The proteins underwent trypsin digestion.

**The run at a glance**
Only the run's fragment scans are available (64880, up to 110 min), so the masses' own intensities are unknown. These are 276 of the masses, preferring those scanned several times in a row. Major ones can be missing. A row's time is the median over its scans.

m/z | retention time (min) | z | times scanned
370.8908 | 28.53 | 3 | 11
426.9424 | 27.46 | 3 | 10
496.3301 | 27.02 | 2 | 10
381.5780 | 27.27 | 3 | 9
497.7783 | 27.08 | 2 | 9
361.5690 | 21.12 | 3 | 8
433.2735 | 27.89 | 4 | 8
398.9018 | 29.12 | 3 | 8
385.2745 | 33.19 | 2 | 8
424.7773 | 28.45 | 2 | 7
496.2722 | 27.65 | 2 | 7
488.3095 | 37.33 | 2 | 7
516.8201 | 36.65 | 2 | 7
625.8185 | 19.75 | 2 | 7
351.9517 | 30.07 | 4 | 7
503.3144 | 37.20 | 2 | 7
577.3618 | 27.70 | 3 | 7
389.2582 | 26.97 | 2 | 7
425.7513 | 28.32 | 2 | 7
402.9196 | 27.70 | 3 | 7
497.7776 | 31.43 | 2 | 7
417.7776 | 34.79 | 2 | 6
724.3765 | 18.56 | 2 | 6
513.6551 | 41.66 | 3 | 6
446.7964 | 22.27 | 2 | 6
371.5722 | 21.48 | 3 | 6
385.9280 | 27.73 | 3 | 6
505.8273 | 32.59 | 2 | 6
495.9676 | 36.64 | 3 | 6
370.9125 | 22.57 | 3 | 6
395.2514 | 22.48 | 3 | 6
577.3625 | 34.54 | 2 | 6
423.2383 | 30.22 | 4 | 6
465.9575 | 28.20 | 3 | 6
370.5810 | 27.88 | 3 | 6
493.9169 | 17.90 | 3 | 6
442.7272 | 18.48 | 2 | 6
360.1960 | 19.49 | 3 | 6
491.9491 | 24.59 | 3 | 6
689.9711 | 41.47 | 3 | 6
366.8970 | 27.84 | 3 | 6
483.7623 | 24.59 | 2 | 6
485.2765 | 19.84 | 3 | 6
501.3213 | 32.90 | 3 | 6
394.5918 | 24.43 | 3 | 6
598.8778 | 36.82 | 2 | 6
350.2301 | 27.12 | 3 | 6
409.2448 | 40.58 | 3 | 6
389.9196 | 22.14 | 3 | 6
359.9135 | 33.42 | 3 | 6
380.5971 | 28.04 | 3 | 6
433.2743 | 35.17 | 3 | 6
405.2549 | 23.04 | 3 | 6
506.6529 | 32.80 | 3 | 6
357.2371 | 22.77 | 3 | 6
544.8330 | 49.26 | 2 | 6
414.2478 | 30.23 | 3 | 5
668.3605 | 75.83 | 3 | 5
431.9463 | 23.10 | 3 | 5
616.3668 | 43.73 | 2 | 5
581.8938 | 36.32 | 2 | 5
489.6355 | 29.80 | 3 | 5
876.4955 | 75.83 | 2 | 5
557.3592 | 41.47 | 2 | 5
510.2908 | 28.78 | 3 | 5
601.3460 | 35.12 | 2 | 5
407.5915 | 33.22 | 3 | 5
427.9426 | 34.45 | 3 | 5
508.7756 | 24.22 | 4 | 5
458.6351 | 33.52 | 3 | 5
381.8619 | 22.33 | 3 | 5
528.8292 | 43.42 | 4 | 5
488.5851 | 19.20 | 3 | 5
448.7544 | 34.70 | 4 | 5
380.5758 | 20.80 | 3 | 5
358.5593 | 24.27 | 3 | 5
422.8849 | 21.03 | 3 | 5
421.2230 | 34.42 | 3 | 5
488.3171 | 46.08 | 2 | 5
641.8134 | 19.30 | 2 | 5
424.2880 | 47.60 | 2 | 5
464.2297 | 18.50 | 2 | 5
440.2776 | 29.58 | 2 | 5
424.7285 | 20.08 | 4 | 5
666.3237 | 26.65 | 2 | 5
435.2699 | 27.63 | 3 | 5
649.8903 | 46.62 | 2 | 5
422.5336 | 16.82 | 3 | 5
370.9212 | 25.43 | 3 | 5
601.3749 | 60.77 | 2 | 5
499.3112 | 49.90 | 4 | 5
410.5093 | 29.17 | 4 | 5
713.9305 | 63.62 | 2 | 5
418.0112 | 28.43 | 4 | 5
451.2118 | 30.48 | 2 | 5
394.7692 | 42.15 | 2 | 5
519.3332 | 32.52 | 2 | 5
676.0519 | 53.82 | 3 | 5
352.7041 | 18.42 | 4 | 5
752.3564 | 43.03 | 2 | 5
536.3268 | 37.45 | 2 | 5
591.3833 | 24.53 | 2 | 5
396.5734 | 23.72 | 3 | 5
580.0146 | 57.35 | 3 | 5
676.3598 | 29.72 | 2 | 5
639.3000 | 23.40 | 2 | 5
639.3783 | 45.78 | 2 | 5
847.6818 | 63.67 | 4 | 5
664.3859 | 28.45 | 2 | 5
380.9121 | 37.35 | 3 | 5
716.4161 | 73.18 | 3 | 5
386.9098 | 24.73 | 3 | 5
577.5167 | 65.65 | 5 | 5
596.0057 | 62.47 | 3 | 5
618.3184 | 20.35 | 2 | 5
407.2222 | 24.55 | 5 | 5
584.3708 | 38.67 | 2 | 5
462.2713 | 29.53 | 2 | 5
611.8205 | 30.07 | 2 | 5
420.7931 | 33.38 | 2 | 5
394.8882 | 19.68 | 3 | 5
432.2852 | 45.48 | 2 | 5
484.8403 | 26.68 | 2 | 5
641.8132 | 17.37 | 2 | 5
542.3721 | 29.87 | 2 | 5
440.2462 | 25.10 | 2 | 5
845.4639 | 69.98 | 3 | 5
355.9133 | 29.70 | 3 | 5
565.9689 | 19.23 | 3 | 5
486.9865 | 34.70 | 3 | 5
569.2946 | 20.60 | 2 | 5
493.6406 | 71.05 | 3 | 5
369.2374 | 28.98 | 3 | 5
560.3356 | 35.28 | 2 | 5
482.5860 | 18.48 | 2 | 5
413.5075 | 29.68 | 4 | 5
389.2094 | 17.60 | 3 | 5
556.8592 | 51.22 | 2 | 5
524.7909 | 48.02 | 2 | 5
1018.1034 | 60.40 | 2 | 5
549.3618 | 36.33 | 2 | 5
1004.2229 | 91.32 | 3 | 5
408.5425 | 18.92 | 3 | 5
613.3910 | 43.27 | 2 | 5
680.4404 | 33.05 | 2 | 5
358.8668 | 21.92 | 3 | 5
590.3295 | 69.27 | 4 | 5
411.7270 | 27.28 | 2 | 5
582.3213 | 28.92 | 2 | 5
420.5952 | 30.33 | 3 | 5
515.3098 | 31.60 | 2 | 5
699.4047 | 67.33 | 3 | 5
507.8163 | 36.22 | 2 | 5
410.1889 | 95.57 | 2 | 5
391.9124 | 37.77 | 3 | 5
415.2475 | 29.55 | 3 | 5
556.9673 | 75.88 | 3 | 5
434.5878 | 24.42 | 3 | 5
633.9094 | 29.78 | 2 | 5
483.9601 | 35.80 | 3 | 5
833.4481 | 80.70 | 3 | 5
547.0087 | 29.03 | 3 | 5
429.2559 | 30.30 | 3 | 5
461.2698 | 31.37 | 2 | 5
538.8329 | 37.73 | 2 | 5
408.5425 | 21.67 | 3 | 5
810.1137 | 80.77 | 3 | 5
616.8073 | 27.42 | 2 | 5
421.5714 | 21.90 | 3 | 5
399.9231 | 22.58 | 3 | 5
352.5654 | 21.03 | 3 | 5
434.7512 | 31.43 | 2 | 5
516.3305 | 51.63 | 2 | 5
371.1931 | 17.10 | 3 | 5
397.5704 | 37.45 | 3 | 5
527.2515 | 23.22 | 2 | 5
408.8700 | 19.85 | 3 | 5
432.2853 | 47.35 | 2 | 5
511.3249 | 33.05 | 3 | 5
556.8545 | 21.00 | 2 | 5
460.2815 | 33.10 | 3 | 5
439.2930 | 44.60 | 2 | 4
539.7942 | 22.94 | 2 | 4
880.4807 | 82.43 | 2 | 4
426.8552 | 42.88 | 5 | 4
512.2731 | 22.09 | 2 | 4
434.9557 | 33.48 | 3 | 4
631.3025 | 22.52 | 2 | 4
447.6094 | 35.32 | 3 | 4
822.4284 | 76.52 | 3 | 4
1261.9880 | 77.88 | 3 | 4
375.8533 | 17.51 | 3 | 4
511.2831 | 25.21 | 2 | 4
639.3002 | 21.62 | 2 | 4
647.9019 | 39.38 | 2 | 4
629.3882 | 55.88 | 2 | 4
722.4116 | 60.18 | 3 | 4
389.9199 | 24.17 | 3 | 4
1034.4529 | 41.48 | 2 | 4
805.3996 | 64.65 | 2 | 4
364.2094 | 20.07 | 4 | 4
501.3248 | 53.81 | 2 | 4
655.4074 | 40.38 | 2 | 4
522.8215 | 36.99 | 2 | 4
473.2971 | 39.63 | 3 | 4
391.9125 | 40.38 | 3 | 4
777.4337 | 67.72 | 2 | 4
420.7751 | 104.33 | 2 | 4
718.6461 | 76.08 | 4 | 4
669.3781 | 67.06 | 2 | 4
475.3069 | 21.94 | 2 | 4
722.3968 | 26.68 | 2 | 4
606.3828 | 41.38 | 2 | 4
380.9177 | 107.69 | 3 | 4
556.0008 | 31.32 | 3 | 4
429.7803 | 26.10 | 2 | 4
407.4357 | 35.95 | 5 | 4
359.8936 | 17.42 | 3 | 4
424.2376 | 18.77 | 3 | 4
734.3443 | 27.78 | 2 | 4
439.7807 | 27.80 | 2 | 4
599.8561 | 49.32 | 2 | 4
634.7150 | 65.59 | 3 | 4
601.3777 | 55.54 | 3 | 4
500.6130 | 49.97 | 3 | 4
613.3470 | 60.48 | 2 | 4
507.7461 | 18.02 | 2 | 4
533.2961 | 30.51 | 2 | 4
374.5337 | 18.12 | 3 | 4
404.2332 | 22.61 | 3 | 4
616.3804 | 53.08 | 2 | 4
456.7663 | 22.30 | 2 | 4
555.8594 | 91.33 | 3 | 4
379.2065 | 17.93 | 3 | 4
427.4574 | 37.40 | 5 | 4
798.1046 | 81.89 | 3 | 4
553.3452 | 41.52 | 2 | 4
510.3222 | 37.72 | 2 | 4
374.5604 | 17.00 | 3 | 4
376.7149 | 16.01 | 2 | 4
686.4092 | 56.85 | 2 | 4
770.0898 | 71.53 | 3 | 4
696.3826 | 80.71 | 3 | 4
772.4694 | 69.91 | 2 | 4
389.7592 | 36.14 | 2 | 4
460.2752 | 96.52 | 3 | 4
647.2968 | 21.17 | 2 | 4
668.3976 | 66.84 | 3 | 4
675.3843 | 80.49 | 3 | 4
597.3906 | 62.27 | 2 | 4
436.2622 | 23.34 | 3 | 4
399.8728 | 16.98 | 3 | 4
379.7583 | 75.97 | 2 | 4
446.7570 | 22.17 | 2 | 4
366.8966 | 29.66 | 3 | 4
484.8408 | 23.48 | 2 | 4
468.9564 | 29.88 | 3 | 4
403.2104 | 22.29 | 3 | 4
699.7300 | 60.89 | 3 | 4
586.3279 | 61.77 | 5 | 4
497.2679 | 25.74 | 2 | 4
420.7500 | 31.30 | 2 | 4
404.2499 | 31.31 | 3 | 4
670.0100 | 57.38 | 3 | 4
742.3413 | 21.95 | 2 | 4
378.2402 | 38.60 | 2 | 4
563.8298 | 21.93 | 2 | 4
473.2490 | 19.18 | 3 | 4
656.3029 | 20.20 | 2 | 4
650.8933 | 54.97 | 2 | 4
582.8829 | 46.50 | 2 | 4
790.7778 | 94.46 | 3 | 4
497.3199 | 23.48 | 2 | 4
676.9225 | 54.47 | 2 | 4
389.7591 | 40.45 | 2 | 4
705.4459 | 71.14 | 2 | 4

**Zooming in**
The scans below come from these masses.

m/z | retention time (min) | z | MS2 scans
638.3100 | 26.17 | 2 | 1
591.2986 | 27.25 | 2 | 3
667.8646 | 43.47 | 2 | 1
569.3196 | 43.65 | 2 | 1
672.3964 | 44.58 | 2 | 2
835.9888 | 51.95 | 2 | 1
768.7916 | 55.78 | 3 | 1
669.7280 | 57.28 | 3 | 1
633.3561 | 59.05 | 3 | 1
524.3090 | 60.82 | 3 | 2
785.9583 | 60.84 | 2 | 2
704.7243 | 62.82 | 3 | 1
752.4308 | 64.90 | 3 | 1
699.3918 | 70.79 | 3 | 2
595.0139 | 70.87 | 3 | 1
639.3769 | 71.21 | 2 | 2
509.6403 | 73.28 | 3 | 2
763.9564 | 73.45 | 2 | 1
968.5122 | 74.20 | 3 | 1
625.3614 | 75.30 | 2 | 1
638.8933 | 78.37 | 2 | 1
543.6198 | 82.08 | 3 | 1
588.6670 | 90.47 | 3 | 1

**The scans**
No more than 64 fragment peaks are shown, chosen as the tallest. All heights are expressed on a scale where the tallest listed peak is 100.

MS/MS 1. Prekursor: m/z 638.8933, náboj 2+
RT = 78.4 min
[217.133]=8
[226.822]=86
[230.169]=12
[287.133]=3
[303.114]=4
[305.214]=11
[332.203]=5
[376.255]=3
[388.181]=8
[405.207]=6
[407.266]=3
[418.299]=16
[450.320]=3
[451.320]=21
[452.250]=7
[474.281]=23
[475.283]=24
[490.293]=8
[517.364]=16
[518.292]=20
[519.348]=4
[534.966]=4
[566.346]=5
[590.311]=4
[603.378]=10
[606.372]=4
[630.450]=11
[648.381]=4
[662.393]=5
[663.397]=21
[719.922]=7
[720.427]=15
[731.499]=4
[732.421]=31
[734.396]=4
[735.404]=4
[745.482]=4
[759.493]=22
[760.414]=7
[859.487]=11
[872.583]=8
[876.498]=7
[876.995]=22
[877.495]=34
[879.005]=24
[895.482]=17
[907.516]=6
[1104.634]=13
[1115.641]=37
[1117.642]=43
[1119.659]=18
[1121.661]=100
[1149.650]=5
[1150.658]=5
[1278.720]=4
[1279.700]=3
Ion assignments:
405.21,y3
518.29,y4
760.41,y6
859.49,y7
418.30,b1
517.36,b2
630.45,b3
759.49,b4
872.58,b5
287.13,y2-NH3
388.18,y3-NH3
731.50,a4
305.21,intact tag
Sequence: (tmtpro)-IVLEITER, 80% / (tmtpro)-LVLELTER, 15%
The sequence fits with Ile and with Leu.

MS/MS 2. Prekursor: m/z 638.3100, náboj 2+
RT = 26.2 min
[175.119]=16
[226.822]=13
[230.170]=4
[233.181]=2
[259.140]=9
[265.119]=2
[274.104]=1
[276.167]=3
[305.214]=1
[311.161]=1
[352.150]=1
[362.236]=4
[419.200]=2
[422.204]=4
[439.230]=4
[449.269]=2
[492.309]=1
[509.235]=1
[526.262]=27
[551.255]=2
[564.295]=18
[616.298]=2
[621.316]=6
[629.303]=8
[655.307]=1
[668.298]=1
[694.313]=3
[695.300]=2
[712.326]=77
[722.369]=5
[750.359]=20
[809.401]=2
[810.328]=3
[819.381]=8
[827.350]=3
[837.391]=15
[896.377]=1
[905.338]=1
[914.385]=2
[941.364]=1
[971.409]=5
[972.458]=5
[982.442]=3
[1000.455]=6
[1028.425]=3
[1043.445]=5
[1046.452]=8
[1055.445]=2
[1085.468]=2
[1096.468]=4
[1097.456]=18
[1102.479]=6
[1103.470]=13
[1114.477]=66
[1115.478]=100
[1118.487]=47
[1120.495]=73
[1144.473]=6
Ion assignments:
175.12,y1
276.17,y2
439.23,y3
526.26,y4
655.31,y5
712.33,y6
827.35,y7
914.39,y8
362.24,b1
449.27,b2
564.30,b3
621.32,b4
750.36,b5
837.39,b6
1000.46,b7
259.14,y2-NH3
422.20,y3-NH3
509.24,y4-NH3
694.31,y6-H2O
695.30,y6-NH3
810.33,y7-NH3
896.38,y8-H2O
819.38,b6-H2O
982.44,b7-H2O
722.37,a5
809.40,a6
972.46,a7
629.30,precursor-H2O^2+
274.10,internal GES
352.15,internal SYT
305.21,intact tag
Sequence: (tmtpro)-GSDGESYTR, 99%

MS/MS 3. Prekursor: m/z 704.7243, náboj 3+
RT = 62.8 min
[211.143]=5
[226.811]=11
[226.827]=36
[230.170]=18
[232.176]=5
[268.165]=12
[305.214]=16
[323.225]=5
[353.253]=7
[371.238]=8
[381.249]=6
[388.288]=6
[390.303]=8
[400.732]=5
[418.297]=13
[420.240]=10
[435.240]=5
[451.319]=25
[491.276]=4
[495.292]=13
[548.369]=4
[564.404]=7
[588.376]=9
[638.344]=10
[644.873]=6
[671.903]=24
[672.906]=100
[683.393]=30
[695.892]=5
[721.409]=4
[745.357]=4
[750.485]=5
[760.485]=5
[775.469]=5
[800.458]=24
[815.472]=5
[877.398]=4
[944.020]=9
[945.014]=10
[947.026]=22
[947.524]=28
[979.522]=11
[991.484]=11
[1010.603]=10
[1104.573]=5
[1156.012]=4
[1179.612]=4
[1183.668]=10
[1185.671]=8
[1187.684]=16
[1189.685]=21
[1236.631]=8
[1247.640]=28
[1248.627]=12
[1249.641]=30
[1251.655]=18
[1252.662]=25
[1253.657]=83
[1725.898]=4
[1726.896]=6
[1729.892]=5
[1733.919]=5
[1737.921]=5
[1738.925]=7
Ion assignments:
451.32,y1
644.87,y5^2+
420.24,b1
491.28,b2
638.34,b3
683.39,precursor-CH4SO^3+
305.21,intact tag
Sequence: (tmtpro)-DAFWEM(ox)K(tmtpro)EK(tmtpro), 90%

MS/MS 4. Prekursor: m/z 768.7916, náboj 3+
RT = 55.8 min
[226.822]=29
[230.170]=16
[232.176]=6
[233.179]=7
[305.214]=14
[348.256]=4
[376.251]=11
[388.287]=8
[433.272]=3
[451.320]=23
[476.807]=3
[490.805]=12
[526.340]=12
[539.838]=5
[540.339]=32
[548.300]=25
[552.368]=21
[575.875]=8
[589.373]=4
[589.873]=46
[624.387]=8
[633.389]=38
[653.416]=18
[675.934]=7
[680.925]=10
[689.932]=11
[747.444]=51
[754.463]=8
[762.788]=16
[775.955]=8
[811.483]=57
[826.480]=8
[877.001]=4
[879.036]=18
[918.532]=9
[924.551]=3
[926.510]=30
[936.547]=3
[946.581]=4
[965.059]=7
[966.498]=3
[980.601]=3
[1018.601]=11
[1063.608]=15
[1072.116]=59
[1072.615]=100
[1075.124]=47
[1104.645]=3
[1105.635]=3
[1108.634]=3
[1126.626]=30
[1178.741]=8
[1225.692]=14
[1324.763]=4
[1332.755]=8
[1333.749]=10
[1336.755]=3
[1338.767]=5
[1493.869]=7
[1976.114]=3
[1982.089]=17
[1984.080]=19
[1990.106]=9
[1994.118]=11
Ion assignments:
451.32,y1
552.37,y2
653.42,y3
754.46,y4
811.48,y5
926.51,y6
1126.63,y8
1225.69,y9
1324.76,y10
879.04,y11^2+
936.55,y12^2+
965.06,y13^2+
376.25,b1
433.27,b2
548.30,b3
980.60,b4
490.81,b4^2+
540.34,b5^2+
1178.74,b6
589.87,b6^2+
633.39,b7^2+
689.93,b8^2+
1493.87,b9
747.44,b9^2+
775.96,b10^2+
826.48,b11^2+
877.00,b12^2+
624.39,b7-H2O^2+
680.93,b8-H2O^2+
348.26,a1
762.79,precursor-H2O^3+
305.21,intact tag
Sequence: (tmtpro)-AGDK(tmtpro)VVSIDGTTTK(tmtpro), 99%

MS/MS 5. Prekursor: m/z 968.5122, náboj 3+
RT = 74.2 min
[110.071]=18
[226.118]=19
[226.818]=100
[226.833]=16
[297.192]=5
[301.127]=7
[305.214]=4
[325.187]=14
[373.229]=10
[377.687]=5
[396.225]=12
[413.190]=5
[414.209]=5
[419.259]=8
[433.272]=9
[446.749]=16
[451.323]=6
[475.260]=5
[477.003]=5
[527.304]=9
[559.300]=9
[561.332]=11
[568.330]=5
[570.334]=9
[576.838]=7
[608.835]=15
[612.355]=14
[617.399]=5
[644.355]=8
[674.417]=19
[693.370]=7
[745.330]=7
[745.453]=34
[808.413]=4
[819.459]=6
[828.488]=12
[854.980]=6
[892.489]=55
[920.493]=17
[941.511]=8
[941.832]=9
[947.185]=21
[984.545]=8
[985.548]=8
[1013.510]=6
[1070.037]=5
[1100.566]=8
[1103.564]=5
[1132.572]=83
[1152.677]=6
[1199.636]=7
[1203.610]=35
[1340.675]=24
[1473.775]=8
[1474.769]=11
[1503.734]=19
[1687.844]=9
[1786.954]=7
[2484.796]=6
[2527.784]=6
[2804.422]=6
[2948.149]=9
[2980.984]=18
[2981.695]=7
Ion assignments:
475.26,y5
693.37,y7
920.49,y9
1132.57,y11
1203.61,y12
1340.68,y13
1503.73,y14
1687.84,y16
433.27,b1
561.33,b3
674.42,b4
745.45,b5
892.49,b6
828.49,b6-CH4SO
1100.57,b8-NH3
1152.68,b9-CH4SO
1199.64,b9-NH3
226.12,internal PQ
301.13,internal YH
325.19,internal PQV
396.23,internal PQVA
110.07,immonium H
305.21,intact tag
Sequence: (tmtpro)-QAGIAM(ox)PQVAIYHAPDINAFATGAR, 99%

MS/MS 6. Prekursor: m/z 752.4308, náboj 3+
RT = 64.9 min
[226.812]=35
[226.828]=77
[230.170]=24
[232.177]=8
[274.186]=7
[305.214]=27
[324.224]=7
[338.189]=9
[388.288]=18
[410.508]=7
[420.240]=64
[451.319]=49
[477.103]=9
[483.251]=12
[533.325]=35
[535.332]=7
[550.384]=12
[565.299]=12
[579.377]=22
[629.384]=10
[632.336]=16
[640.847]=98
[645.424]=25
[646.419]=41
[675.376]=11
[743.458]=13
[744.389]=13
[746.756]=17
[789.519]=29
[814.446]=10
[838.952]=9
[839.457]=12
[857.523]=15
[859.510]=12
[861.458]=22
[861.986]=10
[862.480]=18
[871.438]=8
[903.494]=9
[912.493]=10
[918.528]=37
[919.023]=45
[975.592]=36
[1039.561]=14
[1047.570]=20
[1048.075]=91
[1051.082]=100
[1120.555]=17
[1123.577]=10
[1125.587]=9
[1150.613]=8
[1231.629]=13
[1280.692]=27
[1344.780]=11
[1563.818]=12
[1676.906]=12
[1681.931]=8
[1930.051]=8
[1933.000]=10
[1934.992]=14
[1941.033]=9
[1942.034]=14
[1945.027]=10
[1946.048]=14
Ion assignments:
451.32,y1
579.38,y2
789.52,y4
975.59,y5
861.99,y11^2+
918.53,y12^2+
420.24,b1
533.33,b2
743.46,b4
1280.69,b8
640.85,b8^2+
1563.82,b10
1676.91,b11
838.95,b11^2+
632.34,b8-NH3^2+
746.76,precursor-NH3^3+
305.21,intact tag
839.46,b11^2+ iso1
919.02,y12^2+ iso1
Sequence: (tmtpro)-DLPIHREDWPIQK(tmtpro), 99%

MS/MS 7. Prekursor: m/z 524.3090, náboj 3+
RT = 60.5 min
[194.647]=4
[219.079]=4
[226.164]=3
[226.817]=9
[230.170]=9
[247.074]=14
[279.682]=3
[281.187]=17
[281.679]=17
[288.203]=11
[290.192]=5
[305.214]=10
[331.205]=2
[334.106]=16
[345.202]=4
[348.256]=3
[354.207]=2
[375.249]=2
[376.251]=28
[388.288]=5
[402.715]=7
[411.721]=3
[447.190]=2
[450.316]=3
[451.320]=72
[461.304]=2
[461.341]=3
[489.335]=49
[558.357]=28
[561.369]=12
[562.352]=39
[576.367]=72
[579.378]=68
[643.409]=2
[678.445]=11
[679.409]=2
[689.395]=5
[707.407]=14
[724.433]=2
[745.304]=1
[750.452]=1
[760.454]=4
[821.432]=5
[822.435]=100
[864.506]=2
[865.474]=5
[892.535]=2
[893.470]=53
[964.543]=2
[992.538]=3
Ion assignments:
451.32,y1
226.16,y1^2+
579.38,y2
290.19,y2^2+
678.45,y3
375.25,y4^2+
864.51,y5
376.25,b1
489.34,b2
576.37,b3
707.41,b4
822.44,b5
893.47,b6
992.54,b7
561.37,y2-H2O
562.35,y2-NH3
281.68,y2-NH3^2+
558.36,b3-H2O
689.40,b4-H2O
348.26,a1
461.34,a2
679.41,a4
865.47,a6
964.54,a7
219.08,internal SM
247.07,internal MD
334.11,internal SMD
447.19,internal LSMD
305.21,intact tag
Sequence: (tmtpro)-ALSMDAVQK(tmtpro), 99%

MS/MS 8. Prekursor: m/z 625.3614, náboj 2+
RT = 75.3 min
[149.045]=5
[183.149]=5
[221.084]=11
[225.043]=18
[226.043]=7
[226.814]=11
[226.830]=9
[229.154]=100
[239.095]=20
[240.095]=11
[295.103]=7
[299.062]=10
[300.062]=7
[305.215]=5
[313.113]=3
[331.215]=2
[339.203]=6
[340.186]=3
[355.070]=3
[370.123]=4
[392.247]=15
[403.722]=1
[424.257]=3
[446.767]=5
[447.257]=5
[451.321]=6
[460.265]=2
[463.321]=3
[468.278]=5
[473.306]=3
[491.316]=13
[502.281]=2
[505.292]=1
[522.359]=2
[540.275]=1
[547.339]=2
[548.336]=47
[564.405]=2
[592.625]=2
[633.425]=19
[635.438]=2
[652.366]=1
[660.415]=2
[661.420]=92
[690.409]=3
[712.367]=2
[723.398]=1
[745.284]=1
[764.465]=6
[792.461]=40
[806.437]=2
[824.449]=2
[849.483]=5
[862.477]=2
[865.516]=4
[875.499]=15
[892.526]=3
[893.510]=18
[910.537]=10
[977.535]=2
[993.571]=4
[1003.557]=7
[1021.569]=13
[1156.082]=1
Ion assignments:
229.15,y2
392.25,b1
491.32,b2
548.34,b3
661.42,b4
792.46,b5
893.51,b6
1021.57,b7
339.20,y3-H2O
340.19,y3-NH3
473.31,b2-H2O
875.50,b6-H2O
1003.56,b7-H2O
463.32,a2
633.43,a4
764.47,a5
865.52,a6
993.57,a7
305.22,intact tag
Sequence: (tmtpro)-SVGLMTQPI, 99%

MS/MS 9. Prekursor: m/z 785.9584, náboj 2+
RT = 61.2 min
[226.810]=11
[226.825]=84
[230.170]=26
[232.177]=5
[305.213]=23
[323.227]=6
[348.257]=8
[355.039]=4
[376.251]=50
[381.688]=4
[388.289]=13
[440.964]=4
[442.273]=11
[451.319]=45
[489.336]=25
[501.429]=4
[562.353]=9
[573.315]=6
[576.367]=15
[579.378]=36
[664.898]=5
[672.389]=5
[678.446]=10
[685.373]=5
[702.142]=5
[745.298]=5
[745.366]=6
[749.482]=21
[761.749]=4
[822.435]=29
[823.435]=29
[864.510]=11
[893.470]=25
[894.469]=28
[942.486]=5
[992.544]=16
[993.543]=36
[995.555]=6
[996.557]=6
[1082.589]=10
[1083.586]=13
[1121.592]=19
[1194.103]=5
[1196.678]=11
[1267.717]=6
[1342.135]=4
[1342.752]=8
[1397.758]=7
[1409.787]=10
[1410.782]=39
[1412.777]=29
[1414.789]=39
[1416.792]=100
The same neutral mass as scan 7, in a different charge state. Shared peaks include that scan's b3, b5, b6, b7, y1, y2, y3 and y5.
Ion assignments:
451.32,y1
579.38,y2
678.45,y3
749.48,y4
864.51,y5
995.56,y6
1082.59,y7
376.25,b1
489.34,b2
576.37,b3
822.44,b5
893.47,b6
992.54,b7
562.35,y2-NH3
348.26,a1
305.21,intact tag
823.44,b5 iso1
894.47,b6 iso1
996.56,y6 iso1
1083.59,y7 iso1
Sequence: (tmtpro)-ALSMDAVQK(tmtpro), 99%

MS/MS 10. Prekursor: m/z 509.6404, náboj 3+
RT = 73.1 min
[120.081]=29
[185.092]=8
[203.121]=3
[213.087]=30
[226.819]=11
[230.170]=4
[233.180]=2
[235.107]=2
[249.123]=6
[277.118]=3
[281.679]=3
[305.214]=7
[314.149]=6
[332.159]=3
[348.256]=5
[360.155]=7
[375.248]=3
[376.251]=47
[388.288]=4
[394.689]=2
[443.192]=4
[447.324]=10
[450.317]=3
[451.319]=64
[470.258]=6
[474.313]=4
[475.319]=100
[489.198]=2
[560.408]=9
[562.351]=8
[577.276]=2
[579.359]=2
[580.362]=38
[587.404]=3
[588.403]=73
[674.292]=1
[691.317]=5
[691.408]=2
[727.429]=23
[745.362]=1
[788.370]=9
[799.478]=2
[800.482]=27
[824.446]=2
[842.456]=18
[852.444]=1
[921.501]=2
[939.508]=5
Ion assignments:
451.32,y1
580.36,y2
727.43,y3
842.46,y4
939.51,y5
470.26,y5^2+
376.25,b1
475.32,b2
588.40,b3
800.48,b5
562.35,y2-H2O
281.68,y2-H2O^2+
824.45,y4-H2O
921.50,y5-H2O
348.26,a1
447.32,a2
560.41,a3
185.09,internal PD-CO
213.09,internal PD
249.12,internal FE-CO
277.12,internal FE
360.16,internal PDF
489.20,internal PDFE
120.08,immonium F
305.21,intact tag
Sequence: (tmtpro)-AVLPDFEK(tmtpro), 99%

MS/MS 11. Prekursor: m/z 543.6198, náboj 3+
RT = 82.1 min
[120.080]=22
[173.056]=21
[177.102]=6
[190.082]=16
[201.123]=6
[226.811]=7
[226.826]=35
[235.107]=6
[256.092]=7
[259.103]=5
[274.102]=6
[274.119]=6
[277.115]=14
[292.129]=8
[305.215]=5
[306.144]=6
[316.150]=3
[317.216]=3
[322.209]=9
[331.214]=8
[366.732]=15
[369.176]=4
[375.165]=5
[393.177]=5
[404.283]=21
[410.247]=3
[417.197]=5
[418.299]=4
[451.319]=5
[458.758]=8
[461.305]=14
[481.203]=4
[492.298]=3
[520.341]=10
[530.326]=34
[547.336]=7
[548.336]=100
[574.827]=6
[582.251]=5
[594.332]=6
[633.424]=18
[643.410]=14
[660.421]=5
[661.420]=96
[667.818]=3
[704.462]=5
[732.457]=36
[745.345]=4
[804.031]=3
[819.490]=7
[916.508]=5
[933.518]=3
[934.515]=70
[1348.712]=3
Ion assignments:
190.08,y2
277.12,y3
481.20,y5
582.25,y6
404.28,b1
461.31,b2
548.34,b3
661.42,b4
732.46,b5
819.49,b6
934.52,b7
173.06,y2-NH3
259.10,y3-H2O
530.33,b3-H2O
643.41,b4-H2O
916.51,b7-H2O
520.34,a3
633.42,a4
704.46,a5
201.12,internal SL
235.11,internal FS
256.09,internal ASD-H2O
274.10,internal ASD
274.12,internal GFS-H2O
292.13,internal GFS
306.14,internal TGF
316.15,internal SDI
393.18,internal TGFS
417.20,internal SDIT
120.08,immonium F
305.22,intact tag
Sequence: (tmtpro)-VGSLASDITGFSGN, 99%

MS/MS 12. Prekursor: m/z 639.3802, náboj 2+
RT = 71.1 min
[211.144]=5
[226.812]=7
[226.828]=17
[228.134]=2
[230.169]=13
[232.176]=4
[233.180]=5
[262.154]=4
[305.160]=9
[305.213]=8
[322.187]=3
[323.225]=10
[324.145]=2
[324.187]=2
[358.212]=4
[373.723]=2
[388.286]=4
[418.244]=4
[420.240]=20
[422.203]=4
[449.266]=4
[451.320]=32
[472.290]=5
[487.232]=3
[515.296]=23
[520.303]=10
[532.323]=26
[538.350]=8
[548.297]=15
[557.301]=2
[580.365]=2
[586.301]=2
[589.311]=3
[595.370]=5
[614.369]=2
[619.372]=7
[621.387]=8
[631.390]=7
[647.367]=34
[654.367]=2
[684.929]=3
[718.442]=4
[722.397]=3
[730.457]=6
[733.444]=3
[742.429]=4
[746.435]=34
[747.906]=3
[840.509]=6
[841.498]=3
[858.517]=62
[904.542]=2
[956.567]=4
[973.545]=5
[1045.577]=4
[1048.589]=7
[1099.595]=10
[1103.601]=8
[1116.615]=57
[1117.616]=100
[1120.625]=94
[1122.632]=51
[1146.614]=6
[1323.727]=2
Ion assignments:
322.19,y2
532.32,y4
631.39,y5
730.46,y6
858.52,y7
420.24,b1
548.30,b2
647.37,b3
746.44,b4
956.57,b6
305.16,y2-NH3
418.24,y3-NH3
515.30,y4-NH3
614.37,y5-NH3
841.50,y7-NH3
520.30,a2
619.37,a3
718.44,a4
358.21,internal PLF
305.21,intact tag
Sequence: (tmtpro)-DQVVPLFR, 99%

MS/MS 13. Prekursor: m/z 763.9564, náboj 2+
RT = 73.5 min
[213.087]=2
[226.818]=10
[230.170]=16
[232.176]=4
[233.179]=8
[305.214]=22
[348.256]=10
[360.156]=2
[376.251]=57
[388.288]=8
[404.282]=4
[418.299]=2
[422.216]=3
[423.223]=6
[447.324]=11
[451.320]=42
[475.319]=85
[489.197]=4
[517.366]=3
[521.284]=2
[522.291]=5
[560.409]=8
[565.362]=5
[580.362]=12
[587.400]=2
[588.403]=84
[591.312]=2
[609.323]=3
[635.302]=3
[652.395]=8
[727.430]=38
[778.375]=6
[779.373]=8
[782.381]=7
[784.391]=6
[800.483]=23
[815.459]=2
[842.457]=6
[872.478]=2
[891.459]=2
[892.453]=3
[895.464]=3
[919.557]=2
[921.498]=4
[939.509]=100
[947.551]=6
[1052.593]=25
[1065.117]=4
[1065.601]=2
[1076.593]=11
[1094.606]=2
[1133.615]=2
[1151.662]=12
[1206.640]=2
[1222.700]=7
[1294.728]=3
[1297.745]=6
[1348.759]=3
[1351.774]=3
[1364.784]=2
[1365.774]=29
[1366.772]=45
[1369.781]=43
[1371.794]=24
The same neutral mass as scan 10, at another charge and at about the same time. The peaks in common include scan 10's b2, b3, b5, y1, y2, y3, y4 and y5.
Ion assignments:
451.32,y1
580.36,y2
727.43,y3
842.46,y4
939.51,y5
1052.59,y6
1151.66,y7
376.25,b1
475.32,b2
588.40,b3
800.48,b5
947.55,b6
1076.59,b7
921.50,y5-H2O
348.26,a1
447.32,a2
560.41,a3
919.56,a6
213.09,internal PD
360.16,internal PDF
489.20,internal PDFE
305.21,intact tag
Sequence: (tmtpro)-AVLPDFEK(tmtpro), 99%

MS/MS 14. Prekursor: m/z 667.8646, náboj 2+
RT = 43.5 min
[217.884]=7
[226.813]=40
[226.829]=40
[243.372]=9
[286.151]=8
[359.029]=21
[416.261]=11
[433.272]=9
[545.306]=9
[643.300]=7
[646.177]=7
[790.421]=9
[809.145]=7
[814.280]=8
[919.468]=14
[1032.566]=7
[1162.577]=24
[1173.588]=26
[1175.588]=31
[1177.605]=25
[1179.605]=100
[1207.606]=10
Ion assignments:
416.26,y3
545.31,y4
433.27,b1
790.42,b4
919.47,b5
1032.57,b6
286.15,y2-NH3
Sequence: (tmtpro)-QVEEELQR, 99%

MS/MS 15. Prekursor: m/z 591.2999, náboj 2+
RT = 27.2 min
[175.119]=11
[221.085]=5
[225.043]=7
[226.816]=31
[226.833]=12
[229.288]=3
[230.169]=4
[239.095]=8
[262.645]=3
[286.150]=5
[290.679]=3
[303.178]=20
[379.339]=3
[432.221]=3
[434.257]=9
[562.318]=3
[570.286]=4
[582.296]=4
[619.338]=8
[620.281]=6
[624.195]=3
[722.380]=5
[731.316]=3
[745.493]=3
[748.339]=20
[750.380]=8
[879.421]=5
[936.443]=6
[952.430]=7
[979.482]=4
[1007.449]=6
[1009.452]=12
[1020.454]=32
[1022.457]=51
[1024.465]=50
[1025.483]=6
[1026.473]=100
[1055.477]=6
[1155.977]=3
Ion assignments:
175.12,y1
303.18,y3
432.22,y4
620.28,y6
748.34,y7
434.26,b1
562.32,b2
619.34,b3
750.38,b4
879.42,b5
936.44,b6
286.15,y3-NH3
731.32,y7-NH3
722.38,a4
582.30,precursor-H2O^2+
Sequence: (tmtpro)-EQGMEGAR, 99%

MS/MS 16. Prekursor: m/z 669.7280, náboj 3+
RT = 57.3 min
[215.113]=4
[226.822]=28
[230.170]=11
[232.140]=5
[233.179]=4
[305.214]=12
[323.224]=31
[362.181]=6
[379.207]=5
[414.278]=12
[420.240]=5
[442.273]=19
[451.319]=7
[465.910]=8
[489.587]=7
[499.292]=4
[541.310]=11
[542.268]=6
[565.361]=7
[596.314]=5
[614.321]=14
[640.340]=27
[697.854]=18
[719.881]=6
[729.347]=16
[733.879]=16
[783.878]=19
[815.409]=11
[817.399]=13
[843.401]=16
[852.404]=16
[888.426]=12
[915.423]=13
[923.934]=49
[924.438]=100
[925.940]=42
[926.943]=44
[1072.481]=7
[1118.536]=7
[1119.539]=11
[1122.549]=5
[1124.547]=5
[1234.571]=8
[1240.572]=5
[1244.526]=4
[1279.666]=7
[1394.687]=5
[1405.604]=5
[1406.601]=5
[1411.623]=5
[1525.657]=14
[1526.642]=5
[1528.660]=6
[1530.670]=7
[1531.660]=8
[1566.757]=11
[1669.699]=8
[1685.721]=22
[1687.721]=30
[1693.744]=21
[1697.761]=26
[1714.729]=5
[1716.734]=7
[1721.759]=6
Ion assignments:
451.32,y1
565.36,y2
420.24,b1
541.31,b4^2+
305.21,intact tag
Sequence: (tmtpro)-DK(tmtpro)NDFTLNK(tmtpro), 90%

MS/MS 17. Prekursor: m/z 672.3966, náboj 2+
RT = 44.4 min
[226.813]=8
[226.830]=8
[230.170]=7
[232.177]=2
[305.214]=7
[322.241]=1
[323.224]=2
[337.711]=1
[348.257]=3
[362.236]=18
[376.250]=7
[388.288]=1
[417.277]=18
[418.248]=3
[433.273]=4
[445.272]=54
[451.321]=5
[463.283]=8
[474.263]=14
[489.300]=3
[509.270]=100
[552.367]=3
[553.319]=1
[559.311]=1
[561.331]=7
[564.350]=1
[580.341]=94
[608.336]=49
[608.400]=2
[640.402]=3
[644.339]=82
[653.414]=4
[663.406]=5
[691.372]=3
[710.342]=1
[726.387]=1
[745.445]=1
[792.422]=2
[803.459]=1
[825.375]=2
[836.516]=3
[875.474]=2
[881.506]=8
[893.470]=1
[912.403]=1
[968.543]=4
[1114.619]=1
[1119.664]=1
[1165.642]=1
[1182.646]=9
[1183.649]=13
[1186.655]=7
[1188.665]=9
Ion assignments:
451.32,y1
552.37,y2
653.41,y3
881.51,y5
968.54,y6
376.25,b1
463.28,b2
691.37,b4
792.42,b5
893.47,b6
445.27,b2-H2O
348.26,a1
305.21,intact tag
Sequence: (tmtpro)-ASPMTTK(tmtpro), 99%

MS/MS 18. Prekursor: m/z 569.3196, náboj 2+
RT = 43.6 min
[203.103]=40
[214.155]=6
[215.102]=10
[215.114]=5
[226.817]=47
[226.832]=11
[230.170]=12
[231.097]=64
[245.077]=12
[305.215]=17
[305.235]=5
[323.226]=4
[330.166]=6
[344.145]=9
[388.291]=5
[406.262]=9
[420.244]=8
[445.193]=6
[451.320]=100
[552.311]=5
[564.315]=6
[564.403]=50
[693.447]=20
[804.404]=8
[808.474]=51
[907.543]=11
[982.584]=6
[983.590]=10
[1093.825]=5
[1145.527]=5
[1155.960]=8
Ion assignments:
451.32,y1
564.40,y2
693.45,y3
808.47,y4
907.54,y5
231.10,b2
330.17,b3
445.19,b4
203.10,a2
215.10,internal VD
245.08,internal DE
344.15,internal EVD
305.22,intact tag
Sequence: TEVDELK(tmtpro), 98%

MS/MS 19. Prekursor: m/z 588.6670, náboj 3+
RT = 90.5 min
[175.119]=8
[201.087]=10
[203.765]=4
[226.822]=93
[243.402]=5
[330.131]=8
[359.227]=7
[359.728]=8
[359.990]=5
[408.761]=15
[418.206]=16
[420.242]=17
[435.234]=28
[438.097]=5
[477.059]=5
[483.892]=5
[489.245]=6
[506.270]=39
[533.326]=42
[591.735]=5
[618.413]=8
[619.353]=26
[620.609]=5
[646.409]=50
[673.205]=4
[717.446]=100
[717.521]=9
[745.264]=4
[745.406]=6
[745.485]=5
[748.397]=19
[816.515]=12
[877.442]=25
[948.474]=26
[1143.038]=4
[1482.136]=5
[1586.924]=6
Ion assignments:
175.12,y1
435.23,y3
506.27,y4
619.35,y5
748.40,y6
877.44,y7
948.47,y8
420.24,b1
533.33,b2
646.41,b3
717.45,b4
816.52,b5
418.21,y3-NH3
489.25,y4-NH3
618.41,a3
201.09,internal AE
330.13,internal AEE
Sequence: (tmtpro)-DLLAVAEELAPYR, 99%

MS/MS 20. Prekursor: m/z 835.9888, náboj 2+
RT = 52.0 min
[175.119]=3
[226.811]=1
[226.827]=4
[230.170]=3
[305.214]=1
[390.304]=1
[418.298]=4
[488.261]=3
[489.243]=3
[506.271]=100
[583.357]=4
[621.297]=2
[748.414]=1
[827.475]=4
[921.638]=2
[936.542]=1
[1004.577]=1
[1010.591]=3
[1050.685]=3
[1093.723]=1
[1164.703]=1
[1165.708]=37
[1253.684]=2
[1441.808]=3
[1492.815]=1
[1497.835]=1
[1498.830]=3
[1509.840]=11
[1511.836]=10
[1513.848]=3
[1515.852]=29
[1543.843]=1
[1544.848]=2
Ion assignments:
175.12,y1
506.27,y4
621.30,y5
1253.68,y8
418.30,b1
921.64,b3
1050.69,b4
1165.71,b5
583.36,b5^2+
488.26,y4-H2O
489.24,y4-NH3
390.30,a1
827.48,precursor-NH3^2+
748.41,internal AK(tmtpro)ED
305.21,intact tag
Sequence: (tmtpro)-LAK(tmtpro)EDPSFR, 99%

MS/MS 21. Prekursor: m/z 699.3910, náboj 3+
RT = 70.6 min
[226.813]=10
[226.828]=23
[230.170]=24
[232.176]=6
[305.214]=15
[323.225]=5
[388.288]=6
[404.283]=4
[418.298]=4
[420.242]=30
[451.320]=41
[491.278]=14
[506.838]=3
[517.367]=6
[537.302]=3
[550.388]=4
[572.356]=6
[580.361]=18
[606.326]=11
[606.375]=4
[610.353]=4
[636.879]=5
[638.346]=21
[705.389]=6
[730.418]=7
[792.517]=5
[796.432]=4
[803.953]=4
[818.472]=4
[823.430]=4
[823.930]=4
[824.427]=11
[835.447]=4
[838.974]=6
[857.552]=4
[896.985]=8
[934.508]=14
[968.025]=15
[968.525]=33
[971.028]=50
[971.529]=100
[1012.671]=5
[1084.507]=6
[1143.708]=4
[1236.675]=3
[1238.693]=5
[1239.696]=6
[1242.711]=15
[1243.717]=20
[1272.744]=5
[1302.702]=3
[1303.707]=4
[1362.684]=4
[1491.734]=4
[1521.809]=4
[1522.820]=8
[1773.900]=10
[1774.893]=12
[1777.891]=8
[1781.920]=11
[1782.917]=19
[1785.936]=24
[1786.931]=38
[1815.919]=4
Relative to scan 3, the neutral mass is about 16.00 Da lighter. The peaks in common include that scan's b1, b2, b3 and y1. Moved by the same mass, divided by the ion's charge: that scan's y5^2+ to 636.88.
Ion assignments:
451.32,y1
580.36,y2
1012.67,y3
506.84,y3^2+
1143.71,y4
572.36,y4^2+
1272.74,y5
636.88,y5^2+
838.97,y8^2+
420.24,b1
491.28,b2
638.35,b3
824.43,b4
1084.51,b6
823.43,b8^2+
610.35,a3
796.43,a4
305.21,intact tag
823.93,b8^2+ iso1
Sequence: (tmtpro)-DAFWEMK(tmtpro)EK(tmtpro), 99%

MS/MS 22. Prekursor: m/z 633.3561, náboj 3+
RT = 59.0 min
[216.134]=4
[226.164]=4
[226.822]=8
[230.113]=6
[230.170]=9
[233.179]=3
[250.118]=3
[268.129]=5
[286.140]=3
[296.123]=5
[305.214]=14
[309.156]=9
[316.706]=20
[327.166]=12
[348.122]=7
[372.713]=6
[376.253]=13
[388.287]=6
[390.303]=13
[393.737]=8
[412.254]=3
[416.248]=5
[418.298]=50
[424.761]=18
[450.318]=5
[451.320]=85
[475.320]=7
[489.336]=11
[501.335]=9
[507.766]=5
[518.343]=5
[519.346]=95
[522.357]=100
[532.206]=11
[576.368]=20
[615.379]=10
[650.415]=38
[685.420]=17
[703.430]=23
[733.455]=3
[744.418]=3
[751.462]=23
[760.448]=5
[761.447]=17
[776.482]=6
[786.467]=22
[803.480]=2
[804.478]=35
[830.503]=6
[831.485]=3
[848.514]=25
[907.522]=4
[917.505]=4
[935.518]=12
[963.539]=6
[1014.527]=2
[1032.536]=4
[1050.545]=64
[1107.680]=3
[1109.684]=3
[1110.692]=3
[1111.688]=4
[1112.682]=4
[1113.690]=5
Ion assignments:
451.32,y1
226.16,y1^2+
522.36,y2
650.42,y3
751.46,y4
848.51,y5
424.76,y5^2+
963.54,y6
418.30,b1
519.35,b2
703.43,b4
804.48,b5
935.52,b6
1050.55,b7
733.46,y4-H2O
830.50,y5-H2O
831.49,y5-NH3
416.25,y5-NH3^2+
501.34,b2-H2O
685.42,b4-H2O
786.47,b5-H2O
917.51,b6-H2O
1032.54,b7-H2O
390.30,a1
776.48,a5
907.52,a6
230.11,internal TQ
268.13,internal TPS-H2O
286.14,internal TPS
309.16,internal PTQ-H2O
327.17,internal PTQ
348.12,internal TMD
532.21,internal PSTMD
305.21,intact tag
Sequence: (tmtpro)-ITPSTMDPTQAK(tmtpro), 99%

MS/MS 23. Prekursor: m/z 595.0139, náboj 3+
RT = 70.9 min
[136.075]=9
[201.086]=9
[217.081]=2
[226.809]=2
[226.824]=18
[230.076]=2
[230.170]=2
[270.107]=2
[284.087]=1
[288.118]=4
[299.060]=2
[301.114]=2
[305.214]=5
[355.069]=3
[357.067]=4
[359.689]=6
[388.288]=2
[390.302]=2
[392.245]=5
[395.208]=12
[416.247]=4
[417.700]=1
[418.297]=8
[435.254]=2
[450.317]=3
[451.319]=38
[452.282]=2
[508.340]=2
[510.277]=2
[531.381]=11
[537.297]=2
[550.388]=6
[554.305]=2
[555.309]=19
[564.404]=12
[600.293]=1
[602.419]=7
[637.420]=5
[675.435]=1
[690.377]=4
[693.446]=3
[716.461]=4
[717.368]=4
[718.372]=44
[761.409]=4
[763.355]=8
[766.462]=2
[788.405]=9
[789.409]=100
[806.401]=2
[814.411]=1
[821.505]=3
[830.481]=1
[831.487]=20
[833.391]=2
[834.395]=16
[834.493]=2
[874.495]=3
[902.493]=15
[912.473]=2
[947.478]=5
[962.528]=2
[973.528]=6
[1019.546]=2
Ion assignments:
451.32,y1
564.40,y2
693.45,y3
821.51,y5
418.30,b1
531.38,b2
602.42,b3
716.46,b4
831.49,b5
962.53,b6
1019.55,b7
675.44,y3-H2O
390.30,a1
301.11,internal AND
305.21,intact tag
Sequence: (tmtpro)-IIANDMGAEIK(tmtpro), 99%

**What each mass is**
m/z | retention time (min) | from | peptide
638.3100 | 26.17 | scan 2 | (tmtpro)-GSDGESYTR
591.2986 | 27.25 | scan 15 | (tmtpro)-EQGMEGAR
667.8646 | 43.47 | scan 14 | (tmtpro)-QVEEELQR
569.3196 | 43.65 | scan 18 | TEVDELK(tmtpro)
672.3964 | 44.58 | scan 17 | (tmtpro)-ASPMTTK(tmtpro)
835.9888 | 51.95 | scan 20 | (tmtpro)-LAK(tmtpro)EDPSFR
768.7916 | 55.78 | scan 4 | (tmtpro)-AGDK(tmtpro)VVSIDGTTTK(tmtpro)
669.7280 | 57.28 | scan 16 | (tmtpro)-DK(tmtpro)NDFTLNK(tmtpro)
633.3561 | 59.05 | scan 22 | (tmtpro)-ITPSTMDPTQAK(tmtpro)
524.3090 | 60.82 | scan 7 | (tmtpro)-ALSMDAVQK(tmtpro)
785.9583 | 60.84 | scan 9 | (tmtpro)-ALSMDAVQK(tmtpro)
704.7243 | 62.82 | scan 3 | (tmtpro)-DAFWEM(ox)K(tmtpro)EK(tmtpro)
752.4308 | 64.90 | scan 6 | (tmtpro)-DLPIHREDWPIQK(tmtpro)
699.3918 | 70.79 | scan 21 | (tmtpro)-DAFWEMK(tmtpro)EK(tmtpro)
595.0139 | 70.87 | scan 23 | (tmtpro)-IIANDMGAEIK(tmtpro)
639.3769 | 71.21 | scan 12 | (tmtpro)-DQVVPLFR
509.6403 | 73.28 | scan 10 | (tmtpro)-AVLPDFEK(tmtpro)
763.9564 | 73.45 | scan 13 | (tmtpro)-AVLPDFEK(tmtpro)
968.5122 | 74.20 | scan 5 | (tmtpro)-QAGIAM(ox)PQVAIYHAPDINAFATGAR
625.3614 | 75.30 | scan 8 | (tmtpro)-SVGLMTQPI
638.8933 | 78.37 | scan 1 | (tmtpro)-IVLEITER (I or L uncertain)
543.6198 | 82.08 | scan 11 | (tmtpro)-VGSLASDITGFSGN
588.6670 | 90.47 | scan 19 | (tmtpro)-DLLAVAEELAPYR